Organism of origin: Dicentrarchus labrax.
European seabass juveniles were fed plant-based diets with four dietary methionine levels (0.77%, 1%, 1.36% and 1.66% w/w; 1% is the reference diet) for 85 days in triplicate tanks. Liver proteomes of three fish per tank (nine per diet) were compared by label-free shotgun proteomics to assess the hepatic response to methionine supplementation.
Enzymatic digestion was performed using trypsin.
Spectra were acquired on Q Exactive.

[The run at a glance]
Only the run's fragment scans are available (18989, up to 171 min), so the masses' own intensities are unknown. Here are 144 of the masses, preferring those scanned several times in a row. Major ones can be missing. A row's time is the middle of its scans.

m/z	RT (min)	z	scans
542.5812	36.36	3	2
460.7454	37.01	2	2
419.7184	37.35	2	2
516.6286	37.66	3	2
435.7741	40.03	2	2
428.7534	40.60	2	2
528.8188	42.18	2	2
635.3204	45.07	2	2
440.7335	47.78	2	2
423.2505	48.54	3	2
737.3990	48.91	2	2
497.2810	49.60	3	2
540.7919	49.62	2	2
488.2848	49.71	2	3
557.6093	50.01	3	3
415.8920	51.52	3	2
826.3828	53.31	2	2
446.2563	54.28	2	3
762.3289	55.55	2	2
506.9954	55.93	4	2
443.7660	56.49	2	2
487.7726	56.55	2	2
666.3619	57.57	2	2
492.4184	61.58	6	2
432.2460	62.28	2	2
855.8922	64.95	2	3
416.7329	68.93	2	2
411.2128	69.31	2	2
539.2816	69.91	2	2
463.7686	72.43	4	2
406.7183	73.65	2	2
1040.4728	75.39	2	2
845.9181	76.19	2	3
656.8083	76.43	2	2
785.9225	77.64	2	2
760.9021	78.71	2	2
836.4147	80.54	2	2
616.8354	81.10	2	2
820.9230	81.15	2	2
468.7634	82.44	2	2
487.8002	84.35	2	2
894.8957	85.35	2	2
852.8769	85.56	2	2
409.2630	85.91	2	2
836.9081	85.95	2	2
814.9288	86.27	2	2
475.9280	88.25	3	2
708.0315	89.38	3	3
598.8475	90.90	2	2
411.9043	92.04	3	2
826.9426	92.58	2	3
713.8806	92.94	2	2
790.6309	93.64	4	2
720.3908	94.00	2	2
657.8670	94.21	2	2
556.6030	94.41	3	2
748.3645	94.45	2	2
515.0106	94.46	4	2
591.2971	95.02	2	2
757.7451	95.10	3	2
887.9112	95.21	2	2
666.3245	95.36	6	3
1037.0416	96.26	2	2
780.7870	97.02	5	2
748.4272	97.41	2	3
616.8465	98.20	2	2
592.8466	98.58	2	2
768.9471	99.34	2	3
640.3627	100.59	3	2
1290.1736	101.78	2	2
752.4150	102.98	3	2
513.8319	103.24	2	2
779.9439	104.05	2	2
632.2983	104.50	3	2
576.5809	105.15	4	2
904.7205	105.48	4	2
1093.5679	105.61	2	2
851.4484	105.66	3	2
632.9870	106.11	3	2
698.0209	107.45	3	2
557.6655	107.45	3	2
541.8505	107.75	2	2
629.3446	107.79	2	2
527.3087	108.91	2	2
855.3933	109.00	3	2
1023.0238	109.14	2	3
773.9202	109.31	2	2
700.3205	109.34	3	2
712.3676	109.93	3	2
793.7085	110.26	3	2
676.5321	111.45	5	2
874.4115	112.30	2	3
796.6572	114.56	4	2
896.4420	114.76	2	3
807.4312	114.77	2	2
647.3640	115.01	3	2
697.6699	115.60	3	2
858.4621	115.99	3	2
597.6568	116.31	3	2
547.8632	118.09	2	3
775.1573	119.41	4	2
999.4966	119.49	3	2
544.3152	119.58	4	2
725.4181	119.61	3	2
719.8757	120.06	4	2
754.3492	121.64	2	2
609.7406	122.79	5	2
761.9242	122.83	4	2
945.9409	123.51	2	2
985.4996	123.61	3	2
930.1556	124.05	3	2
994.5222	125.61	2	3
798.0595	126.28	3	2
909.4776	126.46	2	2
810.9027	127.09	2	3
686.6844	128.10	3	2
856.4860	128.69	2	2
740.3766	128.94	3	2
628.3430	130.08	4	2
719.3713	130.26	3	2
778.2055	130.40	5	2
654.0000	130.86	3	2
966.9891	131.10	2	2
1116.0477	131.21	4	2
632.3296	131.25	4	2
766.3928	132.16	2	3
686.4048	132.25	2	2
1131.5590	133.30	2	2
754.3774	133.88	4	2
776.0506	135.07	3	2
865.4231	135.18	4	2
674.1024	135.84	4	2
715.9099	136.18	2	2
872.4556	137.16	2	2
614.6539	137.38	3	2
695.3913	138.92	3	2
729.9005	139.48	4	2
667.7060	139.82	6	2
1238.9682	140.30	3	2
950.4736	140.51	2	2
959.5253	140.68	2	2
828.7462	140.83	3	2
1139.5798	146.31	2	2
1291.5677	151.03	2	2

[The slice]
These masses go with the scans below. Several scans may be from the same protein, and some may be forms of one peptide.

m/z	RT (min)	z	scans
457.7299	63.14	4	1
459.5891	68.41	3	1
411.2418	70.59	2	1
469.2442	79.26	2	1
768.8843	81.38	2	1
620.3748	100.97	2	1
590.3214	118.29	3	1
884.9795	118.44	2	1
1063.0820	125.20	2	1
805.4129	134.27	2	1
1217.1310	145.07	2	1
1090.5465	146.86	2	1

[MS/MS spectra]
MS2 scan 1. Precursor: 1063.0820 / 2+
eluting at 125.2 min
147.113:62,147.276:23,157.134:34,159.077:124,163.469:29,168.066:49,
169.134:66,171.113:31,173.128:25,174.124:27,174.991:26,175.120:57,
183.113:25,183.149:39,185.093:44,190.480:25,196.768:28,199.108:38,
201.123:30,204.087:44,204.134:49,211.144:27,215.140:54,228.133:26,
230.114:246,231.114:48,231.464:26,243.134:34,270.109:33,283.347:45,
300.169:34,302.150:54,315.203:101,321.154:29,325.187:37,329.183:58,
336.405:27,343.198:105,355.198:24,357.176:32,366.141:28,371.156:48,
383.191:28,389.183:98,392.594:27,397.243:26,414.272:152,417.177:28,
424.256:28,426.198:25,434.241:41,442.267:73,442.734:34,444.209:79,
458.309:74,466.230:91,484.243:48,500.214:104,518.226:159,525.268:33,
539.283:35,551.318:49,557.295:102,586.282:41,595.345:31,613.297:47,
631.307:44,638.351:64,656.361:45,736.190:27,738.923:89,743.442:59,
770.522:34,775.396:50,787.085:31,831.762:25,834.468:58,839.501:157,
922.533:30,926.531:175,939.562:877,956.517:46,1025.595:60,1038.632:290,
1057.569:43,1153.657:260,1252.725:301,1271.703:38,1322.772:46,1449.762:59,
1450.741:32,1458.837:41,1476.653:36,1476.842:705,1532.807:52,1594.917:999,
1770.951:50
Peptide: ESAFTIPGPSLVSPVQTPIGK (0.90)
From: Deaminated glutathione amidase (A0A8P4GPC0)
Matched peaks:
* 147.113 = y1
* 204.134 = y2
* 270.109 = b3-H2O
* 325.187 = int PVQ
* 329.183 = int VQT
* 355.198 = int GPSL
* 397.243 = y4-NH3
* 414.272 = y4
* 417.177 = b4-H2O
* 518.226 = b5-H2O
* 551.318 = int PGPSLV
* 631.307 = b6-H2O
* 738.923 = y15^2+
* 839.501 = y8
* 926.531 = y9
* 1025.595 = y10
* 1322.772 = y13
* 1458.837 = y15-H2O
* 1476.842 = y15

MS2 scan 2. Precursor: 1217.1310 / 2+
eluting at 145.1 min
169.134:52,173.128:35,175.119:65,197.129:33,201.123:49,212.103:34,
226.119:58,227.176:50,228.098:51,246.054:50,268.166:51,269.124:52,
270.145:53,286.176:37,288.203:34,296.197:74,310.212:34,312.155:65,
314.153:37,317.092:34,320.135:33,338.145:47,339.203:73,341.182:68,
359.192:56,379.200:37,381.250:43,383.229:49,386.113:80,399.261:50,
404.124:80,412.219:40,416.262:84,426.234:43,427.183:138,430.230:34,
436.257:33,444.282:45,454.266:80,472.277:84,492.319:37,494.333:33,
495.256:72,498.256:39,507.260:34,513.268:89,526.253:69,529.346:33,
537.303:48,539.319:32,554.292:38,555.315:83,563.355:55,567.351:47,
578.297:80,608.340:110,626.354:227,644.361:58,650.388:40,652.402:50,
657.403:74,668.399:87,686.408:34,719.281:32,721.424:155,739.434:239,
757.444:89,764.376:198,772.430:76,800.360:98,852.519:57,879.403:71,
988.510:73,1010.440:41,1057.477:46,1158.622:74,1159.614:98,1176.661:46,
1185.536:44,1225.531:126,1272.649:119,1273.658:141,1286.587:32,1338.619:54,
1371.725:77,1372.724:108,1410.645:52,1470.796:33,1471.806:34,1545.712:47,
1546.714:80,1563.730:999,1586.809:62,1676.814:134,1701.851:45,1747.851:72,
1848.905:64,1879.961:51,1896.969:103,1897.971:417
Peptide: no reliable match

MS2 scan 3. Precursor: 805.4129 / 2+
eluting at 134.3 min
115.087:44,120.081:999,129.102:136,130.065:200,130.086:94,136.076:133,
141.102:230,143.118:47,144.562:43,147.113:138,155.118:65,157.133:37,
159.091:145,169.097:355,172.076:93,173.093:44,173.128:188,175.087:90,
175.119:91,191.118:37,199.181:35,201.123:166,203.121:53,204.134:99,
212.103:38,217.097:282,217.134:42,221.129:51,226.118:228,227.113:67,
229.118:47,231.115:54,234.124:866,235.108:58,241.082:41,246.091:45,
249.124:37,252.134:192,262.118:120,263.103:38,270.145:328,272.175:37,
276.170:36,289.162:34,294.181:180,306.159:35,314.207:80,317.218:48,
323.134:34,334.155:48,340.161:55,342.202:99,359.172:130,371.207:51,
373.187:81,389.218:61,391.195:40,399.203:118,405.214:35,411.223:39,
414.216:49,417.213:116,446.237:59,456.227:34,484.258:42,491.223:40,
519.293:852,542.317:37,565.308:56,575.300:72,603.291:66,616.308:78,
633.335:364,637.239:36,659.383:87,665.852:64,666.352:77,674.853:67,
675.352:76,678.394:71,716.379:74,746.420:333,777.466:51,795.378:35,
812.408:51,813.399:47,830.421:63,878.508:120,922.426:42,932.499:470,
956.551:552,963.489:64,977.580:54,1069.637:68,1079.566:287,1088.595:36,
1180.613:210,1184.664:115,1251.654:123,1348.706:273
Peptide: NFPATFWLNPQFK (0.99)
From: Calpain-1 catalytic subunit (capn1, A0A8C4HFM4)
Matched peaks:
* 120.081 = immonium F
* 129.102 = y1-H2O
* 130.086 = y1-NH3
* 141.102 = int PA-CO
* 147.113 = y1
* 159.091 = immonium W
* 169.097 = int PA
* 173.093 = int AT
* 212.103 = int NP
* 221.129 = int TF-CO
* 226.118 = int PQ
* 234.124 = a2
* 249.124 = int TF
* 252.134 = int PAT-H2O
* 262.118 = b2
* 270.145 = int PAT
* 276.170 = y2-H2O
* 294.181 = y2
* 306.159 = int FW-CO
* 334.155 = int FW
* 340.161 = int NPQ
* 359.172 = b3
* 373.187 = int PQF
* 405.214 = y3-NH3
* 414.216 = int WLN
* 417.213 = int FPAT
* 519.293 = y4
* 603.291 = int PATFW
* 616.308 = y5-NH3
* 633.335 = y5
* 665.852 = y11-H2O^2+
* 666.352 = y11-H2O^2+ isotope
* 674.853 = y11^2+
* 675.352 = y11^2+ isotope
* 716.379 = int PATFWL
* 746.420 = y6
* 932.499 = y7
* 1079.566 = y8
* 1180.613 = y9
* 1251.654 = y10
* 1348.706 = y11
Further peaks fit a co-eluting peptide: QGQYC[+57.0215]PMAIEEQVTVIYAGVR/3 at m/z 804.72, with y1 175.119, y5 565.308, b5 637.239, y6 678.394, y7 777.466, y8 878.508, y9 977.580

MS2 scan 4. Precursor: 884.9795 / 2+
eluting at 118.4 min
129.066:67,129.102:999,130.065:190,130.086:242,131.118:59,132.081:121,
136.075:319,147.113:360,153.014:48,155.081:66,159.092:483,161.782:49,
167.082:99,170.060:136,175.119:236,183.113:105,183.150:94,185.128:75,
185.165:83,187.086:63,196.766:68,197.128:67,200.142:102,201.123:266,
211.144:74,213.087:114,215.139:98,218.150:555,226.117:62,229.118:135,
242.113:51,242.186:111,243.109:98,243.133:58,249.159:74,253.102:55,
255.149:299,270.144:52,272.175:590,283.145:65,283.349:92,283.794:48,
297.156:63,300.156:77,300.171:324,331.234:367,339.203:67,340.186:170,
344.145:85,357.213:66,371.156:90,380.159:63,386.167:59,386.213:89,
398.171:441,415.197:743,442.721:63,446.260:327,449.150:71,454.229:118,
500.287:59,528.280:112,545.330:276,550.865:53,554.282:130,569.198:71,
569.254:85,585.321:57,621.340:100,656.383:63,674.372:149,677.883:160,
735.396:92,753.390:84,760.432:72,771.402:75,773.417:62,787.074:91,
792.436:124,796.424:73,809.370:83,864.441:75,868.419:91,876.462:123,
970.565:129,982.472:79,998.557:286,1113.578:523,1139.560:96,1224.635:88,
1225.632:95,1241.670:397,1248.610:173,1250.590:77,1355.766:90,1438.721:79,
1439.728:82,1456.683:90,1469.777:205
Peptide: WLDLKDNPLEVDLAK (0.99)
From: Leucine-rich repeat-containing protein 59 (lrrc59, A0A8P4G9U0)
Matched peaks:
* 129.102 = y1-H2O
* 130.086 = y1-NH3
* 147.113 = y1
* 159.092 = immonium W
* 183.150 = int PL-CO
* 185.128 = int LA
* 201.123 = y2-NH3
* 211.144 = int PL
* 215.139 = int LE-CO
* 218.150 = y2
* 229.118 = int LD
* 242.186 = int LK
* 243.133 = int LE
* 272.175 = a2
* 300.156 = int DLA
* 300.171 = b2
* 331.234 = y3
* 340.186 = int PLE
* 344.145 = int EVD
* 357.213 = int DLK
* 415.197 = b3
* 446.260 = y4
* 454.229 = int NPLE
* 500.287 = a4
* 528.280 = b4
* 545.330 = y5
* 554.282 = int PLEVD
* 621.340 = y11^2+
* 656.383 = b5
* 674.372 = y6
* 677.883 = y12^2+
* 735.396 = y13^2+
* 753.390 = b6-H2O
* 771.402 = b6
* 868.419 = b7-NH3
* 876.462 = parent-NH3^2+
* 998.557 = y9
* 1113.578 = y10
* 1224.635 = b10
* 1225.632 = b10 isotope
* 1241.670 = y11
* 1438.721 = b12
* 1439.728 = b12 isotope
* 1469.777 = y13

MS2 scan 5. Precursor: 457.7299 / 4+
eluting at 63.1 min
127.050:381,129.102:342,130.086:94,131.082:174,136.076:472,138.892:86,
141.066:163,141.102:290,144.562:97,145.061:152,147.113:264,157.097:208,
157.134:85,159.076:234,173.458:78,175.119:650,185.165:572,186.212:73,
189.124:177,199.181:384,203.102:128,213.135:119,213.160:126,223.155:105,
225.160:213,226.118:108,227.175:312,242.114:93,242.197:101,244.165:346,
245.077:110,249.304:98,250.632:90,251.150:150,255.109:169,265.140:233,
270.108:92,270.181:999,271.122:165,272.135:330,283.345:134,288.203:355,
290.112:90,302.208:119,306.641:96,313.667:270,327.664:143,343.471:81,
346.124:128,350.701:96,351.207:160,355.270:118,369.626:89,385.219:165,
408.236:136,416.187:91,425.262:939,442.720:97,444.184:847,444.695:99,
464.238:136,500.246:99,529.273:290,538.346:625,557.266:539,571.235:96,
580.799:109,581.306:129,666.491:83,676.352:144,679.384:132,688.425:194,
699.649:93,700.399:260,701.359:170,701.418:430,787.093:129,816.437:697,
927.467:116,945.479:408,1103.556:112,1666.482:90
Peptide: GDDRLPAGTEDYIHIR (0.99)
From: SUI1 domain-containing protein (LOC127356695, A0A8P4KFE6)
Matched peaks:
* 136.076 = immonium Y
* 145.061 = a2
* 175.119 = y1
* 213.135 = y3^2+
* 226.118 = int PAG
* 288.203 = y2
* 327.664 = b6^2+
* 346.124 = int TED
* 351.207 = y5^2+
* 385.219 = int DRL
* 408.236 = y3-NH3
* 416.187 = a4
* 425.262 = y3
* 444.184 = b4
* 464.238 = y7-H2O^2+
* 500.246 = int DDRL
* 529.273 = a5
* 538.346 = y4
* 557.266 = b5
* 571.235 = int PAGTED
* 816.437 = y6
* 927.467 = y7-H2O
* 945.479 = y7
* 1103.556 = y9

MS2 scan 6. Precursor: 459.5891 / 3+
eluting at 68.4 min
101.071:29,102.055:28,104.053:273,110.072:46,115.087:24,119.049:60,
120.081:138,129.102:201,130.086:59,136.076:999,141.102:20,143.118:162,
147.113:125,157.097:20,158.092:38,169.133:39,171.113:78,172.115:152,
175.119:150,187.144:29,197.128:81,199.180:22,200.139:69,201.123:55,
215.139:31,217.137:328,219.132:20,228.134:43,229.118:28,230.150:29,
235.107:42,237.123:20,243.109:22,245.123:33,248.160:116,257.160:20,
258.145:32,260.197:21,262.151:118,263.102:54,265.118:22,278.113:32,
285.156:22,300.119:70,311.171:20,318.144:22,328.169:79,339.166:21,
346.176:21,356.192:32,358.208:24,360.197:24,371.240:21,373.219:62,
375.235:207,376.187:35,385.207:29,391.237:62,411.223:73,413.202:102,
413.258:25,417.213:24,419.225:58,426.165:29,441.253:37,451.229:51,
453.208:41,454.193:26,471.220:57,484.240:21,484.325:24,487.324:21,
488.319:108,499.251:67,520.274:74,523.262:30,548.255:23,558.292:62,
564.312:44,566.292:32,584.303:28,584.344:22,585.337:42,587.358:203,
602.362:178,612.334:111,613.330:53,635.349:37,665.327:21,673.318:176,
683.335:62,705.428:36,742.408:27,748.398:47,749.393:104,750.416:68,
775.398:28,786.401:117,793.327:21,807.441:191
Peptide: KAPSDLYNIISR (0.99)
From: Calpain-1 catalytic subunit (capn1, A0A8C4HFM4)
Matched peaks:
* 136.076 = immonium Y
* 158.092 = y1-NH3
* 175.119 = y1
* 200.139 = b2
* 245.123 = y2-NH3
* 262.151 = y2
* 300.119 = int PSD
* 358.208 = y3-NH3
* 375.235 = y3
* 413.202 = int PSDL
* 488.319 = y4
* 499.251 = b5
* 584.344 = a6
* 585.337 = y5-NH3
* 602.362 = y5
* 612.334 = b6
* 748.398 = y6-NH3
* 775.398 = b7
Further peaks fit a co-eluting peptide: QNIDILYTGSQK/3 at m/z 460.58, with y1 147.113, b2 243.109, b3 356.192, y4 419.225, b4 471.220, y5 520.274, b5 584.303, y6 683.335

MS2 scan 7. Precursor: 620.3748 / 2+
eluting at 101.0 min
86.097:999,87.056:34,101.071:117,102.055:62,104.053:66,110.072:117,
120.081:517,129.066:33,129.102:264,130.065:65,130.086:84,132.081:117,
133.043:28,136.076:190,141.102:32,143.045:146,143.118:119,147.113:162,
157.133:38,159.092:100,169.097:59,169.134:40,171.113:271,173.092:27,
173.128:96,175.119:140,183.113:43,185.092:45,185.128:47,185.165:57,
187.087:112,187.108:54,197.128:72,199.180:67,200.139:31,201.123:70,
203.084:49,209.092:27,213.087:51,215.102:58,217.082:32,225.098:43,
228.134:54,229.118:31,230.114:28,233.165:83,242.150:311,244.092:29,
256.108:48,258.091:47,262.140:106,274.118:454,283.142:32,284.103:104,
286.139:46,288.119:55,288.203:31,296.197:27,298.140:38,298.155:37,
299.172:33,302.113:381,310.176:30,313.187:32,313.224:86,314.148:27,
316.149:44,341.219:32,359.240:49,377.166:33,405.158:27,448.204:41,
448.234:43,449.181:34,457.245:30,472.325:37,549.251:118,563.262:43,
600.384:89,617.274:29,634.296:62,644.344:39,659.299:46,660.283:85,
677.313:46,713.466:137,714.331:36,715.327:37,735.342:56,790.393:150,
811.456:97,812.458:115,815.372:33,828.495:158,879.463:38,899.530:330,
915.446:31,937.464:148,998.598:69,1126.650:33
Peptide: LGAVADLQLAIR (0.99)
From: Glucuronokinase with putative uridyl pyrophosphorylase (A0A8C4DY47)
Matched peaks:
* 86.097 = immonium L/I
* 101.071 = immonium Q
* 143.118 = a2
* 171.113 = b2
* 175.119 = y1
* 228.134 = int GAV
* 242.150 = b3
* 286.139 = int VAD
* 288.203 = y2
* 299.172 = int GAVA
* 313.187 = int QLA
* 313.224 = a4
* 341.219 = b4
* 359.240 = y3
* 472.325 = y4
* 600.384 = y5
* 713.466 = y6
* 828.495 = y7
* 899.530 = y8
* 998.598 = y9
* 1126.650 = y11

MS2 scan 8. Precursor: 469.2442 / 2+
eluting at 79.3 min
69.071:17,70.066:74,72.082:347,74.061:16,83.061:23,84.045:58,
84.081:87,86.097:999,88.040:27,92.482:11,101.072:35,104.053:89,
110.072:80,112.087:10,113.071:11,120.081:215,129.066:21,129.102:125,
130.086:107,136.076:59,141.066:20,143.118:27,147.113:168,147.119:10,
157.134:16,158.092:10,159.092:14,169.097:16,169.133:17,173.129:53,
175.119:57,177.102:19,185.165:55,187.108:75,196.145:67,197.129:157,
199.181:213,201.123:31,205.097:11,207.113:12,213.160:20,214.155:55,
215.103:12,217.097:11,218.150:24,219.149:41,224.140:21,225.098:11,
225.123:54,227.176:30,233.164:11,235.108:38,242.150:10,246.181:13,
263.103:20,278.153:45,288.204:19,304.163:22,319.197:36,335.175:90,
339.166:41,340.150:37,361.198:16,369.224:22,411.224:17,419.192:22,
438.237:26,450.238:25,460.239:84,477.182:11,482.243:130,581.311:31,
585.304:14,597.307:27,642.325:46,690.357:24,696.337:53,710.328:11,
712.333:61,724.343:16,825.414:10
Peptide: QLDVFGMK (0.99)
From: Glucuronokinase with putative uridyl pyrophosphorylase (A0A8C4DY47)
Matched peaks:
* 72.082 = immonium V
* 84.045 = immonium Q-NH3
* 84.081 = immonium K-NH3
* 86.097 = immonium L/I
* 88.040 = immonium D
* 101.072 = a1
* 104.053 = immonium M
* 120.081 = immonium F
* 129.102 = y1-H2O
* 130.086 = y1-NH3
* 147.113 = y1
* 177.102 = int FG-CO
* 187.108 = int DV-CO
* 205.097 = int FG
* 214.155 = a2
* 215.103 = int DV
* 224.140 = b2-H2O
* 225.123 = b2-NH3
* 242.150 = b2
* 278.153 = y2
* 304.163 = int VFG
* 335.175 = y3
* 339.166 = b3-H2O
* 340.150 = b3-NH3
* 419.192 = int DVFG
* 438.237 = b4-H2O
* 460.239 = parent-H2O^2+
* 482.243 = y4
* 581.311 = y5
* 585.304 = b5-H2O
* 642.325 = b6-H2O
* 696.337 = y6

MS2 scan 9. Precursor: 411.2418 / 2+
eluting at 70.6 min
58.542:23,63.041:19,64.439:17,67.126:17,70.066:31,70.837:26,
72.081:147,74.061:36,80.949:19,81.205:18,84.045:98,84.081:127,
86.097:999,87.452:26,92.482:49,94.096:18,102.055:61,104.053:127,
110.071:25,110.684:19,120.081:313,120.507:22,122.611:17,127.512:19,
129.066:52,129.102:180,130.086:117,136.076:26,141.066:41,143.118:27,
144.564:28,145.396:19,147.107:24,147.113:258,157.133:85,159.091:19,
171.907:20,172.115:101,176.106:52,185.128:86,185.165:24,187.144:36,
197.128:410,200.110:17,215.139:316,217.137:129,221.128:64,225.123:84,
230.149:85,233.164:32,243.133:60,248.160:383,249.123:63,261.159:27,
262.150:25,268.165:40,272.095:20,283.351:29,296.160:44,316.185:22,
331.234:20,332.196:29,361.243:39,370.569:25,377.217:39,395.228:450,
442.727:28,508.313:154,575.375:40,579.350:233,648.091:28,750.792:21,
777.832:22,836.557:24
Peptide: ELALFTK (0.90)
From: Leucine-rich repeat-containing protein 59 (lrrc59, A0A8P4G9U0)
Matched peaks:
* 74.061 = immonium T
* 84.045 = immonium E-H2O
* 84.081 = immonium K-NH3
* 86.097 = immonium L/I
* 102.055 = a1
* 120.081 = immonium F
* 129.102 = y1-H2O
* 130.086 = y1-NH3
* 147.113 = y1
* 157.133 = int LA-CO
* 185.128 = int LA
* 215.139 = a2
* 221.128 = int FT-CO
* 225.123 = b2-H2O
* 230.149 = y2-H2O
* 233.164 = int LF-CO
* 243.133 = b2
* 248.160 = y2
* 249.123 = int FT
* 261.159 = int LF
* 296.160 = b3-H2O
* 332.196 = int ALF
* 377.217 = y3-H2O
* 395.228 = y3
* 508.313 = y4
* 579.350 = y5

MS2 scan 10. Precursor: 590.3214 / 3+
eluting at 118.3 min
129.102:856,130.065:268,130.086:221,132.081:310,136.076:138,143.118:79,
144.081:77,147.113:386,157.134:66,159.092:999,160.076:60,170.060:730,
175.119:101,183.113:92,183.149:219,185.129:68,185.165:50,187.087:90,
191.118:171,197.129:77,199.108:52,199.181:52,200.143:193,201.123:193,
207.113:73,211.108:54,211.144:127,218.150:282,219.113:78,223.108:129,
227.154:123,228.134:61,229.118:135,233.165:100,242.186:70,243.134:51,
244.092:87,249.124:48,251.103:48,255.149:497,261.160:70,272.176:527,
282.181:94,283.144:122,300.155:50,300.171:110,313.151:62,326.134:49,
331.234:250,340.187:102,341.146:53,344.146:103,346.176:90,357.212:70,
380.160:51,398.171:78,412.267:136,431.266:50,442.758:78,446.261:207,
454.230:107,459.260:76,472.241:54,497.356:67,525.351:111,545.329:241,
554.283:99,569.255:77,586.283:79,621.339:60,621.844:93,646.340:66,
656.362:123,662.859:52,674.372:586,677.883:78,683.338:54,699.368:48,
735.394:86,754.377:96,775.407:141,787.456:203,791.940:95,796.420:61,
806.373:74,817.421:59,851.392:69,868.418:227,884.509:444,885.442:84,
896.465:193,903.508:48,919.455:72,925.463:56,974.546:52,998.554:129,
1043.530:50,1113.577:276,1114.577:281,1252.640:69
Same neutral mass as scan 4, at another charge and at about the same time. Recurring here: that scan's y4, y5, y6, y9, y10, y11^2+, y12^2+ and y13^2+.
Peptide: WLDLKDNPLEVDLAK (0.99)
From: Leucine-rich repeat-containing protein 59 (lrrc59, A0A8P4G9U0)
Matched peaks:
* 129.102 = y1-H2O
* 130.086 = y1-NH3
* 147.113 = y1
* 157.134 = int LA-CO
* 159.092 = immonium W
* 183.149 = int PL-CO
* 185.129 = int LA
* 201.123 = y2-NH3
* 211.144 = int PL
* 218.150 = y2
* 229.118 = int LD
* 242.186 = int LK
* 243.134 = int LE
* 272.176 = a2
* 300.155 = int DLA
* 300.171 = b2
* 326.134 = int EVD-H2O
* 331.234 = y3
* 340.187 = int PLE
* 344.146 = int EVD
* 357.212 = int DLK
* 442.758 = y8^2+
* 446.261 = y4
* 454.230 = int NPLE
* 472.241 = int DLKD
* 545.329 = y5
* 554.283 = int PLEVD
* 621.339 = y11^2+
* 621.844 = y11^2+ isotope
* 656.362 = y6-H2O
* 674.372 = y6
* 677.883 = y12^2+
* 735.394 = y13^2+
* 754.377 = b6-NH3
* 787.456 = y7
* 791.940 = y14^2+
* 868.418 = b7-NH3
* 884.509 = y8
* 885.442 = b7
* 998.554 = y9
* 1113.577 = y10
* 1114.577 = y10 isotope

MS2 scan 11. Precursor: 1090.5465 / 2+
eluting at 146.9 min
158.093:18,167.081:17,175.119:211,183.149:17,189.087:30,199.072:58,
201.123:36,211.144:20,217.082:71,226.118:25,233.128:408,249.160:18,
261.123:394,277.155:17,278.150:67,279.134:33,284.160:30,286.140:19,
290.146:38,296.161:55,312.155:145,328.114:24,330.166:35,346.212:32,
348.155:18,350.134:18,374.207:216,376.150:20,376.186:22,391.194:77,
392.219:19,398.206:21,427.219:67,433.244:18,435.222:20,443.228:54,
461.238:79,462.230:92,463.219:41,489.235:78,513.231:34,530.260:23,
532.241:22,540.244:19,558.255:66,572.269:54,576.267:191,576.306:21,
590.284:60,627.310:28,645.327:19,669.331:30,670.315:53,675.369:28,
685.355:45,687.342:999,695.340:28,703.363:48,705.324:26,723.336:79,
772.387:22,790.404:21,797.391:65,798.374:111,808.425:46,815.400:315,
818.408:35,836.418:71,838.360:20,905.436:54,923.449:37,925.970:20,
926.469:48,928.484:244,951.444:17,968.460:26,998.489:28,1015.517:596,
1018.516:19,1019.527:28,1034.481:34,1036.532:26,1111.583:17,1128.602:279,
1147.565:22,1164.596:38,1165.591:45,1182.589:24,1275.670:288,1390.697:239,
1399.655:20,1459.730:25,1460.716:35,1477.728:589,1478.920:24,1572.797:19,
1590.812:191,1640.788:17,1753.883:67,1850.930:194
Peptide: DTLPYLSDFLSLQPQATDR (0.99)
From: Glucuronokinase with putative uridyl pyrophosphorylase (A0A8C4DY47)
Matched peaks:
* 158.093 = y1-NH3
* 175.119 = y1
* 183.149 = int LP-CO
* 189.087 = a2
* 199.072 = b2-H2O
* 201.123 = int LS
* 211.144 = int LP
* 217.082 = b2
* 226.118 = int QP
* 233.128 = int PY-CO
* 249.160 = int YL-CO
* 261.123 = int PY
* 277.155 = int YL
* 290.146 = y2
* 312.155 = b3-H2O
* 330.166 = b3
* 350.134 = int SDF
* 374.207 = int LPY
* 376.186 = int DFL
* 391.194 = y3
* 398.206 = int PQAT
* 427.219 = b4
* 461.238 = int PYLS
* 462.230 = y4
* 463.219 = int LSDF
* 513.231 = int PQATD
* 572.269 = b5-H2O
* 576.267 = int PYLSD
* 590.284 = b5
* 669.331 = y6-H2O
* 670.315 = y6-NH3
* 675.369 = a6
* 685.355 = b6-H2O
* 687.342 = y6
* 703.363 = b6
* 723.336 = int PYLSDF
* 772.387 = b7-H2O
* 790.404 = b7
* 797.391 = y7-H2O
* 798.374 = y7-NH3
* 815.400 = y7
* 925.970 = y16^2+
* 928.484 = y8
* 998.489 = y9-NH3
* 1015.517 = y9
* 1034.481 = b9-H2O
* 1111.583 = y10-NH3
* 1128.602 = y10
* 1147.565 = b10-H2O
* 1275.670 = y11
* 1390.697 = y12
* 1459.730 = y13-H2O
* 1477.728 = y13
* 1572.797 = b14-H2O
* 1590.812 = b14
* 1753.883 = y15
* 1850.930 = y16

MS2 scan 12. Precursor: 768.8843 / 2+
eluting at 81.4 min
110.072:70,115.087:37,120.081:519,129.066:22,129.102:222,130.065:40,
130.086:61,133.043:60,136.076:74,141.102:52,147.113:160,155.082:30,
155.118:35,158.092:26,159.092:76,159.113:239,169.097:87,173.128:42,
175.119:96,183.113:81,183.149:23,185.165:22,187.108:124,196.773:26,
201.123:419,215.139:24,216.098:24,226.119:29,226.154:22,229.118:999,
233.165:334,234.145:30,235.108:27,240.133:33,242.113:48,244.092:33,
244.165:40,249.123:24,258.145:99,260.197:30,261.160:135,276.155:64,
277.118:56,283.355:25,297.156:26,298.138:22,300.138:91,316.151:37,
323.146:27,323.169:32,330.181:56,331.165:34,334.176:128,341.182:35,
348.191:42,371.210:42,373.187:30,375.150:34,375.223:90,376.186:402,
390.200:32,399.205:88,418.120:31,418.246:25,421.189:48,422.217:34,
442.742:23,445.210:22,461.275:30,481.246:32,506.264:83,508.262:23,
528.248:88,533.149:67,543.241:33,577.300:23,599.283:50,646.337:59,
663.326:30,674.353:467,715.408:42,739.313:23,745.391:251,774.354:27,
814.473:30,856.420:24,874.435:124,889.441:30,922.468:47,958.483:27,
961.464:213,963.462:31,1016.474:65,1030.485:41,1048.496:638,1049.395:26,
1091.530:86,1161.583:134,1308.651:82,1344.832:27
Peptide: VEFISSEAPAMVEK (0.99)
From: Microtubule-associated protein (A0A8C4HIP6)
Matched peaks:
* 120.081 = immonium F
* 129.102 = y1-H2O
* 130.086 = y1-NH3
* 141.102 = int AP-CO
* 147.113 = y1
* 169.097 = int AP
* 201.123 = a2
* 229.118 = b2
* 233.165 = int FI-CO
* 240.133 = int APA
* 249.123 = int EF-CO
* 258.145 = y2-H2O
* 261.160 = int FI
* 276.155 = y2
* 277.118 = int EF
* 298.138 = int EAP
* 300.138 = int PAM
* 348.191 = a3
* 375.150 = int SSEA
* 375.223 = y3
* 376.186 = b3
* 390.200 = int EFI
* 399.205 = int PAMV
* 506.264 = y4
* 528.248 = int PAMVE
* 577.300 = y5
* 674.353 = y6
* 745.391 = y7
* 856.420 = y8-H2O
* 874.435 = y8
* 961.464 = y9
* 1030.485 = y10-H2O
* 1048.496 = y10
* 1161.583 = y11
* 1308.651 = y12

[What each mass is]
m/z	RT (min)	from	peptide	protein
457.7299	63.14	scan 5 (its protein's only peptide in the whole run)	GDDRLPAGTEDYIHIR	SUI1 domain-containing protein (A0A8P4KFE6) (rests on one peptide)
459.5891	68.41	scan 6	KAPSDLYNIISR	capn1
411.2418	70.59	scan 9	ELALFTK	lrrc59
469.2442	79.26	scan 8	QLDVFGMK	Glucuronokinase with putative uridyl pyrophosphorylase (A0A8C4DY47)
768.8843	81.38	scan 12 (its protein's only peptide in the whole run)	VEFISSEAPAMVEK	Microtubule-associated protein (A0A8C4HIP6) (rests on one peptide)
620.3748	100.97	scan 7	LGAVADLQLAIR	Glucuronokinase with putative uridyl pyrophosphorylase (A0A8C4DY47)
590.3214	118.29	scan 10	WLDLKDNPLEVDLAK	lrrc59
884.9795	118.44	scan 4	WLDLKDNPLEVDLAK	lrrc59
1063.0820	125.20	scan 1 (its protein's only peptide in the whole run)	ESAFTIPGPSLVSPVQTPIGK	Deaminated glutathione amidase (A0A8P4GPC0) (rests on one peptide)
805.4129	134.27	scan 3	NFPATFWLNPQFK	capn1
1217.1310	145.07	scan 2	no label	-
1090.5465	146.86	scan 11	DTLPYLSDFLSLQPQATDR	Glucuronokinase with putative uridyl pyrophosphorylase (A0A8C4DY47)

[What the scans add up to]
- Scans 3 and 6: 2 peptides of Calpain-1 catalytic subunit (capn1, A0A8C4HFM4). These scans cover residues 225-236 and 382-394 of its 748 residues.
- Scans 4, 9 and 10: 2 peptides of Leucine-rich repeat-containing protein 59 (lrrc59, A0A8P4G9U0). These scans cover residues 33-39 and 111-125 of its 323 residues.
- Scans 7, 8 and 11: 3 peptides of Glucuronokinase with putative uridyl pyrophosphorylase (A0A8C4DY47). These scans cover residues 100-111, 194-212 and 226-233 of its 597 residues.